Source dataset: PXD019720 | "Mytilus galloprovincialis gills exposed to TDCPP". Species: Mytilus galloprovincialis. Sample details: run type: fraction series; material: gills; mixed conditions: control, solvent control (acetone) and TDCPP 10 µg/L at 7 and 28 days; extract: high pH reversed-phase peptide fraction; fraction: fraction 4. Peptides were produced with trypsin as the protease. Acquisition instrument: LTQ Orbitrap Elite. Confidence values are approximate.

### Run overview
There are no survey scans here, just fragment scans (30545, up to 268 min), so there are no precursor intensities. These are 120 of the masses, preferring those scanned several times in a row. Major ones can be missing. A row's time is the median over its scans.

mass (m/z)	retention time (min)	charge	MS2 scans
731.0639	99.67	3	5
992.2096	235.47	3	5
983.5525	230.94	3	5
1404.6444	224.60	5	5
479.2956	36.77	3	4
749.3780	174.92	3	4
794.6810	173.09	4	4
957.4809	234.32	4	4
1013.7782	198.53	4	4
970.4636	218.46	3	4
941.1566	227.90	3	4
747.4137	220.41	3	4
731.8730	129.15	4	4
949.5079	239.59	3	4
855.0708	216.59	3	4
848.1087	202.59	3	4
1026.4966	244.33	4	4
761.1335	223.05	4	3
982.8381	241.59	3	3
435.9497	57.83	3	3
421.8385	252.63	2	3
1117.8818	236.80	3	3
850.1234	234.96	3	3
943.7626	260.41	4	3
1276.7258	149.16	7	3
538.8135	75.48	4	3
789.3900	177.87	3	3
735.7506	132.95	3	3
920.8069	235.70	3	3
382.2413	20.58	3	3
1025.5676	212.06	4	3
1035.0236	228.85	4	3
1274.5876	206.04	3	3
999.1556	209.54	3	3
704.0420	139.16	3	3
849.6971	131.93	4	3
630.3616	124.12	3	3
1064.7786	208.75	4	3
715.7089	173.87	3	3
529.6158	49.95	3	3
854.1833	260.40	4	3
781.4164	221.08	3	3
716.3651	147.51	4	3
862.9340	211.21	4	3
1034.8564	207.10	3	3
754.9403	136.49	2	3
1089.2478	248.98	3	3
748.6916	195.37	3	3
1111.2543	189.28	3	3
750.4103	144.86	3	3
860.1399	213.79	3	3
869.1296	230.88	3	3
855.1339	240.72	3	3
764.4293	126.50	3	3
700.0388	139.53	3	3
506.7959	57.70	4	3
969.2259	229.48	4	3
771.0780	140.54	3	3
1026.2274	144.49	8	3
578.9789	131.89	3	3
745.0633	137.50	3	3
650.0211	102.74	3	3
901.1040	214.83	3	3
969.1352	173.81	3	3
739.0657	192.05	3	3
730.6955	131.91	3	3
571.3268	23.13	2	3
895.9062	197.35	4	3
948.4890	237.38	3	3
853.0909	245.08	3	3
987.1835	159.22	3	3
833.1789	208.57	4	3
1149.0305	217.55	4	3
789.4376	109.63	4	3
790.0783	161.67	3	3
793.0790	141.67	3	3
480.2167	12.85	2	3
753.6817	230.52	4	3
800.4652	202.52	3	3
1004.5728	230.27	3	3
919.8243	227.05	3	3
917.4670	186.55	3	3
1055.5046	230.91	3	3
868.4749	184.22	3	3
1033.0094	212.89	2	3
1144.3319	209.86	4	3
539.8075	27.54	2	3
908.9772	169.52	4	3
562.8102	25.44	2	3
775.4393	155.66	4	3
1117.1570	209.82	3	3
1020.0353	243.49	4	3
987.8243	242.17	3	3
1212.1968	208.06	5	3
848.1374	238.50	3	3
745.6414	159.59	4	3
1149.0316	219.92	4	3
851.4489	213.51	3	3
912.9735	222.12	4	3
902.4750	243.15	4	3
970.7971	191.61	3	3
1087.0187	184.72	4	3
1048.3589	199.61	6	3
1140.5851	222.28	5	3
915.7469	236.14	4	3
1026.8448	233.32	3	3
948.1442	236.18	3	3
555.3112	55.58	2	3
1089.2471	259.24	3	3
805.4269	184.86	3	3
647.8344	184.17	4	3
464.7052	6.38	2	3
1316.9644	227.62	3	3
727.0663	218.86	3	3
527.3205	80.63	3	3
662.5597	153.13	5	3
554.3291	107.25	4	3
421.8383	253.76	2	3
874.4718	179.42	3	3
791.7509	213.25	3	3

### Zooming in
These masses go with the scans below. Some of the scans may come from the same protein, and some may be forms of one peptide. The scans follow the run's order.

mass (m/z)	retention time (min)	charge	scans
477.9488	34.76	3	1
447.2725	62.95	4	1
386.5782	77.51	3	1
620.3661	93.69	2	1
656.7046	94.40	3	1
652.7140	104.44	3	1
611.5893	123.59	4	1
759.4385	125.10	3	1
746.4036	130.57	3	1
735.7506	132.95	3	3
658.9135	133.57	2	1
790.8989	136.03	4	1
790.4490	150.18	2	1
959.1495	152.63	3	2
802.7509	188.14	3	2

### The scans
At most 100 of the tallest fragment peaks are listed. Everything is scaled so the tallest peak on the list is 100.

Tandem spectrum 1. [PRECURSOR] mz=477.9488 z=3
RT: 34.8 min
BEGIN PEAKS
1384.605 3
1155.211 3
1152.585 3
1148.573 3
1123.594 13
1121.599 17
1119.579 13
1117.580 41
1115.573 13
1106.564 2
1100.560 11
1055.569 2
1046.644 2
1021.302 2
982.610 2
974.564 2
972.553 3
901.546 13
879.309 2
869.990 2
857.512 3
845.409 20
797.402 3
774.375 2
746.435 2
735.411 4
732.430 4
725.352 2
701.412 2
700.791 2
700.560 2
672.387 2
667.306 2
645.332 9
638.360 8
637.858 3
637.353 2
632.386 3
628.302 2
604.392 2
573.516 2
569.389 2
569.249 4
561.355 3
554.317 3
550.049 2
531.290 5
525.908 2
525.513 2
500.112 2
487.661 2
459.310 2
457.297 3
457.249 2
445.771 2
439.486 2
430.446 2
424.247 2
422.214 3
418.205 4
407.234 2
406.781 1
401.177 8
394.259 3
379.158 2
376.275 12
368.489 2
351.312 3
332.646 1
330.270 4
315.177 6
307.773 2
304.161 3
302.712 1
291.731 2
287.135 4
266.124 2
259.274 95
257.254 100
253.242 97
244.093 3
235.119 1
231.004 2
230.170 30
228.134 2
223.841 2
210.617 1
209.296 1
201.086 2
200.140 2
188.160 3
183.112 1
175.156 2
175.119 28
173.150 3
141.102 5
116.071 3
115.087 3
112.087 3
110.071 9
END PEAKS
Matched peaks: 112.09 [imm(R-17)], 175.12 [y1], 230.17 [cleaved tag], 287.14 [y2-17], 304.16 [y2], 394.26 [b3(2+)], 401.18 [y3-17], 418.21 [y3], 531.29 [y4], 628.30 [y5-17], 645.33 [y5], 774.38 [y6], 845.41 [y7], 901.55 [b4]
Proposed peptide: [+229.1629]-K[+229.1629]AENINER
ID confidence: fairly confident

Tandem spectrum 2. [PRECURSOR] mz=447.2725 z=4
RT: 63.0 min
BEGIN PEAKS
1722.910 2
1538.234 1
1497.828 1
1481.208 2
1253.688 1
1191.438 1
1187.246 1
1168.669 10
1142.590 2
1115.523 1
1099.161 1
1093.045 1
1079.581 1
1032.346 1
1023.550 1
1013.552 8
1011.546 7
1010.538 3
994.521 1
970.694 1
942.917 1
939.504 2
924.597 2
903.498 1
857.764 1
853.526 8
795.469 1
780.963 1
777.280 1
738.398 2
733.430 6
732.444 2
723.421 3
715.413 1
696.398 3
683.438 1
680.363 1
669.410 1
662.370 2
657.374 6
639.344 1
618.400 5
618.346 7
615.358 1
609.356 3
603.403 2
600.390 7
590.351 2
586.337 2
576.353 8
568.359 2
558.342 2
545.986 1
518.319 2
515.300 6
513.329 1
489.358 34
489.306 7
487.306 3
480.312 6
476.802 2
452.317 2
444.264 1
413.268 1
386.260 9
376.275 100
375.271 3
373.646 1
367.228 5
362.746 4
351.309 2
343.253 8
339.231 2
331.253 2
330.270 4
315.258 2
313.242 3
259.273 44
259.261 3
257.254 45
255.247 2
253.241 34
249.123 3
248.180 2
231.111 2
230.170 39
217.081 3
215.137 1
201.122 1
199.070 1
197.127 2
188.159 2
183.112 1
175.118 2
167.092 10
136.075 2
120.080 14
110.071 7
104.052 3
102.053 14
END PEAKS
Matched peaks: 102.05 [imm(E)], 110.07 [imm(H)], 230.17 [cleaved tag], 339.23 [a1], 362.75 [b2(2+)], 367.23 [b1], 376.28 [y1], 476.80 [b4(2+)], 489.36 [y2], 518.32 [b5-18(2+)], 600.39 [y3-18], 618.40 [y3], 715.41 [y4-18], 733.43 [y4], 853.53 [b3], 1168.67 [b6]
Proposed peptide: [+229.1629]-HK[+229.1629]EVTDELK[+229.1629]
ID confidence: confident

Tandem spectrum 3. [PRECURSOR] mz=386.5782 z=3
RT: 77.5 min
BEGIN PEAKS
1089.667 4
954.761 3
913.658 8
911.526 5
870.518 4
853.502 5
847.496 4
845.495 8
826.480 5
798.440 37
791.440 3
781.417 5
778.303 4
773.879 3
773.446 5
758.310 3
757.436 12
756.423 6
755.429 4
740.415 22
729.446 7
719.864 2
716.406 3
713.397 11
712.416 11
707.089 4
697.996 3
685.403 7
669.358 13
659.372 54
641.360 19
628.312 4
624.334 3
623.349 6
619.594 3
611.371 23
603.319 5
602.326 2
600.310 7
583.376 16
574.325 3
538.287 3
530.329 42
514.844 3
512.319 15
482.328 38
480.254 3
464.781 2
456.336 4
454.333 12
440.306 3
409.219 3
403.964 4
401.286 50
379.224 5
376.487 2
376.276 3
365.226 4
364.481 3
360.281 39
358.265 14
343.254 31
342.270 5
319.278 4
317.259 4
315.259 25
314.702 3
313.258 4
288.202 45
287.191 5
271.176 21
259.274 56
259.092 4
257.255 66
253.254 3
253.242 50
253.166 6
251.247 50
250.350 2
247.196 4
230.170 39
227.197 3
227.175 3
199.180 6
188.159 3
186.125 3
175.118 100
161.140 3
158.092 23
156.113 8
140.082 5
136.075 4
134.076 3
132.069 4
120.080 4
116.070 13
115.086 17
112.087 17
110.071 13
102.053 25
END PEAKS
Matched peaks: 102.05 [imm(E)], 112.09 [imm(R-17)], 158.09 [y1-17], 175.12 [y1], 199.18 [internal LL-28], 227.18 [internal LL], 230.17 [cleaved tag], 259.09 [internal EE], 271.18 [y2-17], 288.20 [y2], 314.70 [b3(2+)], 315.26 [a1], 343.25 [b1], 379.22 [b4(2+)], 401.29 [y3], 482.33 [b2-17], 512.32 [y4-18], 530.33 [y4], 611.37 [b3-17], 641.36 [y5-18], 659.37 [y5], 729.45 [a4], 740.42 [b4-17], 757.44 [b4], 798.44 [y6-17], 853.50 [b5-17], 870.52 [b5]
Proposed peptide: [+229.1629]-LREELLR
ID confidence: tentative
Runners-up: [+229.1629]-LREELIR (tentative)
The sequence fits with Ile and with Leu.

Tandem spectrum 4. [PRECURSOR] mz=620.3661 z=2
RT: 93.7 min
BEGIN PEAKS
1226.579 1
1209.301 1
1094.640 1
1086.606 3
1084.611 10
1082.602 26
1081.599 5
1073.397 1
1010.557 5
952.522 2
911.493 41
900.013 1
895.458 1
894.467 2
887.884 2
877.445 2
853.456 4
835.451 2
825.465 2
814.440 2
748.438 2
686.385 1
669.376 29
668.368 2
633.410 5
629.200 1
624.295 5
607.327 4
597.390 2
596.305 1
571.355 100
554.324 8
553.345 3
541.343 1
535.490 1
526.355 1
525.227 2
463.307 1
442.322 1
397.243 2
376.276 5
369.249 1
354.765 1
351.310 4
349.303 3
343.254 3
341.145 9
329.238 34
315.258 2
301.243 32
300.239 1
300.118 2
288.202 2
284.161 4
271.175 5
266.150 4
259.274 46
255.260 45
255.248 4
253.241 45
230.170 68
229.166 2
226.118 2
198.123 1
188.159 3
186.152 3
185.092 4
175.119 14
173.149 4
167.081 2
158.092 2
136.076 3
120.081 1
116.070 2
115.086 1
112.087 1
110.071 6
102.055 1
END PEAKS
Matched peaks: 112.09 [imm(R-17)], 158.09 [y1-17], 167.08 [internal PS-18], 175.12 [y1], 185.09 [internal PS], 198.12 [internal PQ-28], 226.12 [internal PQ], 230.17 [cleaved tag], 266.15 [internal PSV-18], 271.18 [y2-17], 284.16 [internal PSV], 288.20 [y2], 300.12 [internal DPS], 301.24 [a1], 329.24 [b1], 341.15 [internal PQD], 397.24 [internal PSVL], 525.23 [internal PQDPS], 526.36 [a3], 553.35 [y5-18], 554.32 [y5-17], 571.36 [y5], 624.30 [internal PQDPSV], 668.37 [y6-18], 669.38 [b4], 686.39 [y6], 814.44 [y7], 825.47 [a6], 835.45 [b6-18], 853.46 [b6], 894.47 [y8-17], 911.49 [y8], 952.52 [b7]
Proposed peptide: [+229.1629]-VPQDPSVLR
ID confidence: confident

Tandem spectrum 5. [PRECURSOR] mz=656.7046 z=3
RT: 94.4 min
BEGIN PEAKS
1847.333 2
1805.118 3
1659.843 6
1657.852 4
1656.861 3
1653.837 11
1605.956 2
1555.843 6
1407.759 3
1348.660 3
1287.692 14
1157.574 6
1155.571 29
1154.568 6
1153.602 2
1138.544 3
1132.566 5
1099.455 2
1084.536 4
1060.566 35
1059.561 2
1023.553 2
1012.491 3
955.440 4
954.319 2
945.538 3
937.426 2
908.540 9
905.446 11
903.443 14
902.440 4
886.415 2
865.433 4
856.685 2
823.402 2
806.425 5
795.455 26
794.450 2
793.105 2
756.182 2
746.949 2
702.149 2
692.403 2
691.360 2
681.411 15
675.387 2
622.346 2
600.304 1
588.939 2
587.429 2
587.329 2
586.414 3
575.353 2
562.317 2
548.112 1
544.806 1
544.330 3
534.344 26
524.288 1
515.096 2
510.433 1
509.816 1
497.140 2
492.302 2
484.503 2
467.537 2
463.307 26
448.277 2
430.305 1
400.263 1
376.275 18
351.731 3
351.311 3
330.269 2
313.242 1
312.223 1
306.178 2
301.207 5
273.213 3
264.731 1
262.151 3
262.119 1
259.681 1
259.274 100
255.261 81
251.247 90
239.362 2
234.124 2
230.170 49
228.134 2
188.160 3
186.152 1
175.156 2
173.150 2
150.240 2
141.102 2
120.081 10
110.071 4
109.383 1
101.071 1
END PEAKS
Matched peaks: 120.08 [imm(F)], 230.17 [cleaved tag], 351.73 [b2(2+)], 376.28 [y1], 463.31 [y2], 534.34 [y3], 587.33 [b6(2+)], 587.43 [b1], 681.41 [y4], 795.46 [y5], 908.54 [y6], 945.54 [b4], 1060.57 [b5], 1287.69 [b7]
Proposed peptide: [+229.1629]-K[+229.1629]DENDINFASK[+229.1629]
ID confidence: confident

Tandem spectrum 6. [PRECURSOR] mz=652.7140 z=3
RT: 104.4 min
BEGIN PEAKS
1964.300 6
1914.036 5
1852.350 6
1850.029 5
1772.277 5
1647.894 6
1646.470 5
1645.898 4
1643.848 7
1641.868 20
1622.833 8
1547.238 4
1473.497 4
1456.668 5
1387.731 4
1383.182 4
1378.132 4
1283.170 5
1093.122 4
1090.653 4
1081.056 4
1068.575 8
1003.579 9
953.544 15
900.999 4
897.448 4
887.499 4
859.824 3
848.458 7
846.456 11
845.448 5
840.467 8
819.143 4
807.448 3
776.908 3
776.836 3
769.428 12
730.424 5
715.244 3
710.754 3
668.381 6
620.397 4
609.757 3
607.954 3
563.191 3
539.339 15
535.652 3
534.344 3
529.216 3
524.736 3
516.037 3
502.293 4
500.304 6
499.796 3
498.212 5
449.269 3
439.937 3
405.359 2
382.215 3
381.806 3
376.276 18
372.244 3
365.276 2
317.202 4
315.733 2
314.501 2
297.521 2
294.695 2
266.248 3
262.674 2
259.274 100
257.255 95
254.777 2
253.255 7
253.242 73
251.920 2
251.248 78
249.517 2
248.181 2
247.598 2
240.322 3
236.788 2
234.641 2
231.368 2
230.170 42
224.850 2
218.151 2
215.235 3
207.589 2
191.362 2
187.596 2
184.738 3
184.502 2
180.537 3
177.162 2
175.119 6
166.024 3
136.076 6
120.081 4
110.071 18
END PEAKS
Matched peaks: 136.08 [imm(Y)], 230.17 [cleaved tag], 317.20 [b1], 376.28 [y1], 502.29 [b5(2+)], 539.34 [y2], 668.38 [y3], 769.43 [y4], 840.47 [y5], 953.54 [y6], 1003.58 [b5], 1068.58 [y7]
Proposed peptide: [+229.1629]-SVK[+229.1629]DDLATEYK[+229.1629]
ID confidence: fairly confident

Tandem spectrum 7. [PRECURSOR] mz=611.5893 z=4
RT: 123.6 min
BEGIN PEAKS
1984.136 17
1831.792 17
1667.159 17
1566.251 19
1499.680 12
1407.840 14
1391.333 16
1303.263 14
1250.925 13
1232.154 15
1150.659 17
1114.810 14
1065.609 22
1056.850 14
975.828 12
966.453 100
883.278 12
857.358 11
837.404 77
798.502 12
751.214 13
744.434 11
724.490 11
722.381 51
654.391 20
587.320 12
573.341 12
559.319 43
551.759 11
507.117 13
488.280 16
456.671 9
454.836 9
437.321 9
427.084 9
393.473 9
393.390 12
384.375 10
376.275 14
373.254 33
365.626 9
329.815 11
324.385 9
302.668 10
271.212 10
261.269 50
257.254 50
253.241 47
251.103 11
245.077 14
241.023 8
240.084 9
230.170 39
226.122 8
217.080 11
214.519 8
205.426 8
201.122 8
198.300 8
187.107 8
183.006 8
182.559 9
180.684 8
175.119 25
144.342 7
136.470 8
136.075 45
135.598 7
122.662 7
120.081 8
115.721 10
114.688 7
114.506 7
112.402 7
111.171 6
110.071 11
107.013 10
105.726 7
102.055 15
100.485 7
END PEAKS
Matched peaks: 102.06 [imm(E)], 110.07 [imm(H)], 136.08 [imm(Y)], 175.12 [y1], 230.17 [cleaved tag], 373.25 [y3], 488.28 [y4], 559.32 [y5], 654.39 [b7(2+)], 722.38 [y6], 724.49 [b2], 837.40 [y7], 966.45 [y8]
Proposed peptide: [+229.1629]-K[+229.1629]HQVLENAVEDYADVVR
ID confidence: confident

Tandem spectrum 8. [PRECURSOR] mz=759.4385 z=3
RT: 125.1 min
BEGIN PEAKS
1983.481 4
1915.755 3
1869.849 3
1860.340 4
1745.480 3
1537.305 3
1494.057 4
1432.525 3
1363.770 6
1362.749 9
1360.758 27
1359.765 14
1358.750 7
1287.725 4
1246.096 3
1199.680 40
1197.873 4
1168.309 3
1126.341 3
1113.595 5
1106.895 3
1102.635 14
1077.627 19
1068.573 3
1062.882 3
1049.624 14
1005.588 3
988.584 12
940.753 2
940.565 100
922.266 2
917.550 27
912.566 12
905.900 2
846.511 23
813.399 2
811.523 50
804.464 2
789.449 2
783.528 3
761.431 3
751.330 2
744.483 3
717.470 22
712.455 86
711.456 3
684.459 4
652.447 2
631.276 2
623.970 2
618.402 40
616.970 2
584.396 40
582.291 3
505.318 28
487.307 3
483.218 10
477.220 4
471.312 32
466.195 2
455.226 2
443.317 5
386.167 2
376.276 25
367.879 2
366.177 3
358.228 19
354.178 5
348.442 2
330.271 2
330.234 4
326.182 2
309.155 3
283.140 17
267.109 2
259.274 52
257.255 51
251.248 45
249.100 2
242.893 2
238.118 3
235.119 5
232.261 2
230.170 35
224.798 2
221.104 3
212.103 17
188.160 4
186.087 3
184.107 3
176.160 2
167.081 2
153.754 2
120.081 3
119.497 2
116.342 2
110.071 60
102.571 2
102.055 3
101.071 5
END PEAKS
Matched peaks: 101.07 [imm(Q)], 102.06 [imm(E)], 110.07 [imm(H)], 184.11 [internal PN-28], 186.09 [internal NA], 212.10 [internal PN], 230.17 [cleaved tag], 235.12 [internal HP], 249.10 [internal EH-18], 267.11 [internal EH], 283.14 [internal PNA], 330.23 [a1], 354.18 [internal PNAA], 358.23 [b1], 366.18 [internal VEH], 376.28 [y1], 386.17 [internal NAAE], 443.32 [a2], 471.31 [b2], 483.22 [internal PNAAE], 487.31 [y2-18], 505.32 [y2], 582.29 [internal PNAAEV], 584.40 [b3], 618.40 [y3], 684.46 [a4], 712.46 [b4], 717.47 [y4], 783.53 [a5], 811.52 [b5], 846.51 [y5], 912.57 [a6], 917.55 [y6], 940.57 [b6], 988.58 [y7], 1049.62 [a7], 1077.63 [b7], 1102.64 [y8], 1199.68 [y9], 1359.77 [b10]
Proposed peptide: [+229.1629]-QLLQVEHPNAAEVIEK[+229.1629]
ID confidence: confident

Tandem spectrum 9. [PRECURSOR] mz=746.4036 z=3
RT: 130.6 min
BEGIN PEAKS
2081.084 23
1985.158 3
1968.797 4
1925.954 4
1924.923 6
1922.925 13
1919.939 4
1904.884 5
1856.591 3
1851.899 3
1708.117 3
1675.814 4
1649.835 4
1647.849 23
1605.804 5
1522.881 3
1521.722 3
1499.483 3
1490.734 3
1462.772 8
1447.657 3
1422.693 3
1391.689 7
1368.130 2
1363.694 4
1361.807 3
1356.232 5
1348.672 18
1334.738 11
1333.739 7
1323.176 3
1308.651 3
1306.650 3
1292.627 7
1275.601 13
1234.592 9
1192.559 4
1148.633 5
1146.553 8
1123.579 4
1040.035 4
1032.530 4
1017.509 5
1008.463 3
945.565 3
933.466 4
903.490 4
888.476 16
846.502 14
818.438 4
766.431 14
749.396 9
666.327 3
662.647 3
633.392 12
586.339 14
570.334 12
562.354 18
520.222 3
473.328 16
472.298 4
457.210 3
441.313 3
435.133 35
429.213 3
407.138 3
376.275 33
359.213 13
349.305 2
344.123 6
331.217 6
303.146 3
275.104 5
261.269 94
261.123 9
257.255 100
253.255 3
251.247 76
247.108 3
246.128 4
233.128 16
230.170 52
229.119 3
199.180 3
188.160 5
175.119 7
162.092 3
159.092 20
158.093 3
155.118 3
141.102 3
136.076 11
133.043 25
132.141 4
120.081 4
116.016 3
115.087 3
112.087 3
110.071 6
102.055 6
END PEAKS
Matched peaks: 102.06 [imm(E)], 112.09 [imm(R-17)], 136.08 [imm(Y)], 159.09 [imm(W)], 230.17 [cleaved tag], 331.22 [a1], 359.21 [b1], 376.28 [y1], 472.30 [b2], 562.35 [y2], 586.34 [b3], 633.39 [y3], 749.40 [b4], 846.50 [y5], 888.48 [b5-17], 945.57 [y6], 1146.55 [b7-17], 1275.60 [b8-17], 1292.63 [b8], 1391.69 [b9]
Proposed peptide: [+229.1629]-EINYREEEVVNAWK[+229.1629]
ID confidence: confident

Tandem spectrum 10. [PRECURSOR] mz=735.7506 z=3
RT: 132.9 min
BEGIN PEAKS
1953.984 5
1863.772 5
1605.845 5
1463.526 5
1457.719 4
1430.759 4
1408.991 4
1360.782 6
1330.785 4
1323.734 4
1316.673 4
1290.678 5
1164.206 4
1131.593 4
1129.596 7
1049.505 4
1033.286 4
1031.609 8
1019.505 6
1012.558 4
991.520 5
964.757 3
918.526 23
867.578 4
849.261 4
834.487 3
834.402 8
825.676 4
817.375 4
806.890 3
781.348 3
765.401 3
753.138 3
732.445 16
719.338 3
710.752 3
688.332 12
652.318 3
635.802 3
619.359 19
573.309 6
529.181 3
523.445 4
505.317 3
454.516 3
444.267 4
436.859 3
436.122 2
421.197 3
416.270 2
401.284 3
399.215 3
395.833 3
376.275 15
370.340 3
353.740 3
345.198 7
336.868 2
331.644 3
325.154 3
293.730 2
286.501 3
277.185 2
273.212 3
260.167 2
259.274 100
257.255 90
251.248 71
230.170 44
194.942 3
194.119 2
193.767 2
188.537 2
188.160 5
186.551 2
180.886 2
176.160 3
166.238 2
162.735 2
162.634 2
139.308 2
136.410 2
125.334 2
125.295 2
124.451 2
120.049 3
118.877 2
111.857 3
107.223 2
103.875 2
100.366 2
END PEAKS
Matched peaks: 230.17 [cleaved tag], 345.20 [b1], 376.28 [y1], 416.27 [a2], 444.27 [b2], 505.32 [y2], 573.31 [b3], 619.36 [y3], 688.33 [b4], 732.45 [y4], 817.38 [b5], 918.53 [y5], 1031.61 [y6]
Proposed peptide: [+229.1629]-DVEDEK[+229.1629]LWINEK[+229.1629]
ID confidence: confident

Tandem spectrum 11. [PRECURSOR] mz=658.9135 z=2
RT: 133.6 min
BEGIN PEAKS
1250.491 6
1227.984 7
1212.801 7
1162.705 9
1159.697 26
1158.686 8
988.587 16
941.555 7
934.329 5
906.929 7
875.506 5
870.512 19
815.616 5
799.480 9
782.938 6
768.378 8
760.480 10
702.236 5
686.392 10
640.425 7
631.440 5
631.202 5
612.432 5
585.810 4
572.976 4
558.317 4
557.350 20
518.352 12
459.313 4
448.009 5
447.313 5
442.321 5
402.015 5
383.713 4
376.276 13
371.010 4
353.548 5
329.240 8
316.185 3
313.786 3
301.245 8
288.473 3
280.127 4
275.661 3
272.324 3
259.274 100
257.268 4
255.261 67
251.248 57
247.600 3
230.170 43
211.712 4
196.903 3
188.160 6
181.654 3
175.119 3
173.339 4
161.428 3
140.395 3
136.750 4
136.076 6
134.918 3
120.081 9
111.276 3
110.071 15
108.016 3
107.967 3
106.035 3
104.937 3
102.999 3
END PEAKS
Matched peaks: 230.17 [cleaved tag], 301.25 [a1], 329.24 [b1], 376.28 [y1], 442.32 [b2], 447.31 [y2], 518.35 [y3], 557.35 [b3], 631.44 [y4], 686.39 [b4], 760.48 [y5], 799.48 [b5], 870.51 [b6], 875.51 [y6], 941.56 [b7], 988.59 [y7]
Proposed peptide: [+229.1629]-VLDELAAK[+229.1629]
ID confidence: confident

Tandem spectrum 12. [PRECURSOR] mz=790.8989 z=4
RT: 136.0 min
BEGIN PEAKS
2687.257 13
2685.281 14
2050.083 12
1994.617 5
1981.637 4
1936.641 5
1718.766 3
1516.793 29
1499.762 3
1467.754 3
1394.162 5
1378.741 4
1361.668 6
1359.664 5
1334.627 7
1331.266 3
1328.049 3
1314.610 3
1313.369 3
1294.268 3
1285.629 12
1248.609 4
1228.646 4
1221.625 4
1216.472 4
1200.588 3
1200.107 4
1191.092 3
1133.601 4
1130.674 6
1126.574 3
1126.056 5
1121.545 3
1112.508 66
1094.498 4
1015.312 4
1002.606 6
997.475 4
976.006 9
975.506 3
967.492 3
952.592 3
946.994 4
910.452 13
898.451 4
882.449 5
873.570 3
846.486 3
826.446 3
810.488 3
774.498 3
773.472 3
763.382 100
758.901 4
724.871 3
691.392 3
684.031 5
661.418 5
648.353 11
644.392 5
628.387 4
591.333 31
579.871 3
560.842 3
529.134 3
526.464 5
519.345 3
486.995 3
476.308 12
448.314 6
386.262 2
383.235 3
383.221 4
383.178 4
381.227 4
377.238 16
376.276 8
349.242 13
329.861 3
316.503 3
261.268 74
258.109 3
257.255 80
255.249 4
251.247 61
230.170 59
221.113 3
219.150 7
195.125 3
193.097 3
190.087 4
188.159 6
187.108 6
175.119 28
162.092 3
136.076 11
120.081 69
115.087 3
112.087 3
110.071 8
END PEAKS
Matched peaks: 112.09 [imm(R-17)], 120.08 [imm(F)], 136.08 [imm(Y)], 175.12 [y1], 230.17 [cleaved tag], 258.11 [internal EQ], 349.24 [a1], 377.24 [b1], 448.31 [a2], 476.31 [b2], 591.33 [b3], 644.39 [y3-17], 648.35 [b4], 661.42 [y3], 758.90 [y10(2+)], 763.38 [b5], 774.50 [y4], 873.57 [y5], 882.45 [a6], 910.45 [b6], 946.99 [y13(2+)], 975.51 [y14(2+)], 997.48 [b7], 1002.61 [y6], 1094.50 [b8-18], 1112.51 [b8], 1126.06 [y17(2+)], 1130.67 [y7], 1191.09 [y18-17(2+)], 1248.61 [y19-17(2+)], 1285.63 [y20(2+)], 1334.63 [y21-17(2+)], 1499.76 [y10-17], 1516.79 [y10], 2685.28 [y21]
Proposed peptide: [+229.1629]-FVDGDFSDVGGYRPC[+57.0215]EQEVIK[+229.1629]ER
ID confidence: confident

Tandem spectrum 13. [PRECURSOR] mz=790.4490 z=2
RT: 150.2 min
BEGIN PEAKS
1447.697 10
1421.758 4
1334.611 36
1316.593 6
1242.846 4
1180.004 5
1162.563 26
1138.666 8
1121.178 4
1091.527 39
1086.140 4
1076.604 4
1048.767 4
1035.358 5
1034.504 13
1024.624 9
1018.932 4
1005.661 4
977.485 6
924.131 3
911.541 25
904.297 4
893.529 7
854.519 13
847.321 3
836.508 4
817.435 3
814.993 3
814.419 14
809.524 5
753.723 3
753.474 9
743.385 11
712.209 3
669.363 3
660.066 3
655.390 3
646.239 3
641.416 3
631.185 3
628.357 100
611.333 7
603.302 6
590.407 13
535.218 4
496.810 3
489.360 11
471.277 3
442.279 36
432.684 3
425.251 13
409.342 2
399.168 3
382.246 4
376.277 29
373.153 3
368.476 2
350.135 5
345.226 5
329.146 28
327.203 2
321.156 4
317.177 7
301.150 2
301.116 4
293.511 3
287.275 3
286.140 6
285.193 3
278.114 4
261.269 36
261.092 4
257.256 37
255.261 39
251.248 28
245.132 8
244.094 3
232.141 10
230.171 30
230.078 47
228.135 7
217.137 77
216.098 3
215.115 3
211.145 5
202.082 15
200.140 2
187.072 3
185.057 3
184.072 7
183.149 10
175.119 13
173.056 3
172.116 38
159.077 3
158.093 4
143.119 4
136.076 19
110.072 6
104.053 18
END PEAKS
Matched peaks: 136.08 [imm(Y)], 202.08 [a2], 230.08 [b2], 230.17 [cleaved tag], 301.15 [a3], 327.20 [internal VLN], 329.15 [b3], 376.28 [y1], 489.36 [y2], 590.41 [y3], 669.36 [b6], 753.47 [y4], 836.51 [y5-18], 854.52 [y5], 893.53 [y6-18], 911.54 [y6], 1024.62 [y7], 1091.53 [b10], 1138.67 [y8]
Proposed peptide: NDVLNLGTYTLK[+229.1629]
ID confidence: confident

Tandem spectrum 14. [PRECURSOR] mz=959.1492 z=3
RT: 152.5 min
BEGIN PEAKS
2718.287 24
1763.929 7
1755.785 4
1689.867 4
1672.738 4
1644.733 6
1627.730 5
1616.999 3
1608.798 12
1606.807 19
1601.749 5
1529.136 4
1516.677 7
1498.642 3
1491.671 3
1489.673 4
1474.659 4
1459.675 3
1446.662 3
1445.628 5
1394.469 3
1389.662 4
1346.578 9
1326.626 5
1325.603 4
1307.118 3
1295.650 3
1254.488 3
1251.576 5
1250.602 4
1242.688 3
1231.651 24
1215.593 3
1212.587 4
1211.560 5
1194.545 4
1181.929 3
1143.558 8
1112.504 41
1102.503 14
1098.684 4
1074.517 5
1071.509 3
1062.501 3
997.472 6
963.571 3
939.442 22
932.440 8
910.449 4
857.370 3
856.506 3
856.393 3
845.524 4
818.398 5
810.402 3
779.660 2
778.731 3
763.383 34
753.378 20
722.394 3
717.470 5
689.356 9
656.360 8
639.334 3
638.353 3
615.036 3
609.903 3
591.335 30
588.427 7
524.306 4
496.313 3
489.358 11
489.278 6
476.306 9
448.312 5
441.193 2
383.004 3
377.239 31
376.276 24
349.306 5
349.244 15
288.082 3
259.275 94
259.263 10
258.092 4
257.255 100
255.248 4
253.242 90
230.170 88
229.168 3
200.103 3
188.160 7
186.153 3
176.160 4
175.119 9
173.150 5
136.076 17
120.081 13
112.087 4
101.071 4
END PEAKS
Relative to scan 12, the neutral mass is about 285.14 Da lighter. Shared peaks include that scan's b1, b2, b3, b5, b6, b7 and b8. Shifted by that mass: scan 12's y3 to 376.28 (y1 here), y4 to 489.36 (y2 here), y5 to 588.43 (y3 here), y6 to 717.47 (y4 here), y7 to 845.52 (y5 here).
Matched peaks: 101.07 [imm(Q)], 112.09 [imm(R-17)], 120.08 [imm(F)], 136.08 [imm(Y)], 230.17 [cleaved tag], 288.08 [internal DGD], 349.24 [a1], 376.28 [y1], 377.24 [b1], 448.31 [a2], 476.31 [b2], 489.36 [y2], 588.43 [y3], 591.34 [b3], 717.47 [y4], 763.38 [b5], 845.52 [y5], 910.45 [b6], 997.47 [b7], 1112.50 [b8], 1211.56 [b9], 1231.65 [y8], 1250.60 [b20(2+)], 1325.60 [b11], 1627.73 [b13-17], 1763.93 [y13]
Proposed peptide: [+229.1629]-FVDGDFSDVGGYRPC[+57.0215]EQEVIK[+229.1629]
ID confidence: confident

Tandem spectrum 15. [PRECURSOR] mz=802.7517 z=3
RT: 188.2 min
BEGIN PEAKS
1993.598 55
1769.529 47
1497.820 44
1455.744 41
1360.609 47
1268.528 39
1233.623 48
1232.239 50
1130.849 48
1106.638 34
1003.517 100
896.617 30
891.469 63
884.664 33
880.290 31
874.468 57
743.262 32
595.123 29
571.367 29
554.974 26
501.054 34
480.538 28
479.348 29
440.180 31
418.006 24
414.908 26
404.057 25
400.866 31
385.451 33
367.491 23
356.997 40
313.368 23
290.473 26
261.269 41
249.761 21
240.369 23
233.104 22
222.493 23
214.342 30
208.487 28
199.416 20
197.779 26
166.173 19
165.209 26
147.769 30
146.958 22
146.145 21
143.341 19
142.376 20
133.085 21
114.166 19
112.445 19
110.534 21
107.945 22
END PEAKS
Matched peaks: 571.37 [b3], 874.47 [b6], 891.47 [y8], 1003.52 [b7], 1233.62 [y11]
Proposed peptide: [+229.1629]-VIESTDELGNDLSGVMTLQR
ID confidence: fairly confident

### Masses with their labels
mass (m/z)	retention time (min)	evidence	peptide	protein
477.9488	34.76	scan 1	[+229.1629]-K[+229.1629]AENINER	Spectrin beta chain (A0A8B6DD73)
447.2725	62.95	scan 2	[+229.1629]-HK[+229.1629]EVTDELK[+229.1629]	Spectrin beta chain (A0A8B6DD73)
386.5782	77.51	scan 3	[+229.1629]-LREELLR (I or L uncertain)	Spectrin beta chain (A0A8B6DD73)
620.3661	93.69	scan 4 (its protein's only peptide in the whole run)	[+229.1629]-VPQDPSVLR	Ubiquitin-like domain-containing protein (A0A8B6FCP3) (rests on one peptide)
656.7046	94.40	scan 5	[+229.1629]-K[+229.1629]DENDINFASK[+229.1629]	Glutathione peroxidase (A0A8B6CXK4)
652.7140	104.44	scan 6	[+229.1629]-SVK[+229.1629]DDLATEYK[+229.1629]	Protocadherin Fat 4 (A0A8B6CNR6)
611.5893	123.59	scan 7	[+229.1629]-K[+229.1629]HQVLENAVEDYADVVR	Spectrin beta chain (A0A8B6DD73)
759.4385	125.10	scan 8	[+229.1629]-QLLQVEHPNAAEVIEK[+229.1629]	Spectrin beta chain (A0A8B6DD73)
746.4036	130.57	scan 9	[+229.1629]-EINYREEEVVNAWK[+229.1629]	Spectrin beta chain (A0A8B6DD73)
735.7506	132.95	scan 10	[+229.1629]-DVEDEK[+229.1629]LWINEK[+229.1629]	Spectrin beta chain (A0A8B6DD73)
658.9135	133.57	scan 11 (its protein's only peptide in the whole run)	[+229.1629]-VLDELAAK[+229.1629]	E3 ubiquitin-protein ligase (A0A8B6EK19) (rests on one peptide)
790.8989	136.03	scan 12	[+229.1629]-FVDGDFSDVGGYRPC[+57.0215]EQEVIK[+229.1629]ER	Spectrin beta chain (A0A8B6DD73)
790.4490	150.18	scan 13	NDVLNLGTYTLK[+229.1629]	Protocadherin Fat 4 (A0A8B6CNR6)
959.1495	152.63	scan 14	[+229.1629]-FVDGDFSDVGGYRPC[+57.0215]EQEVIK[+229.1629]	Spectrin beta chain (A0A8B6DD73)
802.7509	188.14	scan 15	[+229.1629]-VIESTDELGNDLSGVMTLQR	Spectrin beta chain (A0A8B6DD73)

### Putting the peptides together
- Scans 1, 2, 3, 7, 8, 9, 10, 12, 14 and 15: 10 peptides of Spectrin beta chain (MGAL_10B079156, A0A8B6DD73). These scans cover residues 405-411, 589-611, 785-793, 913-928, 976-995, 1248-1255, 1493-1504, 1632-1648 and 1880-1893 of its 2388 residues.
- Scans 6 and 13: 2 peptides of Protocadherin Fat 4 (MGAL_10B040811, A0A8B6CNR6). These scans cover residues 350-360 and 559-570 of its 3440 residues.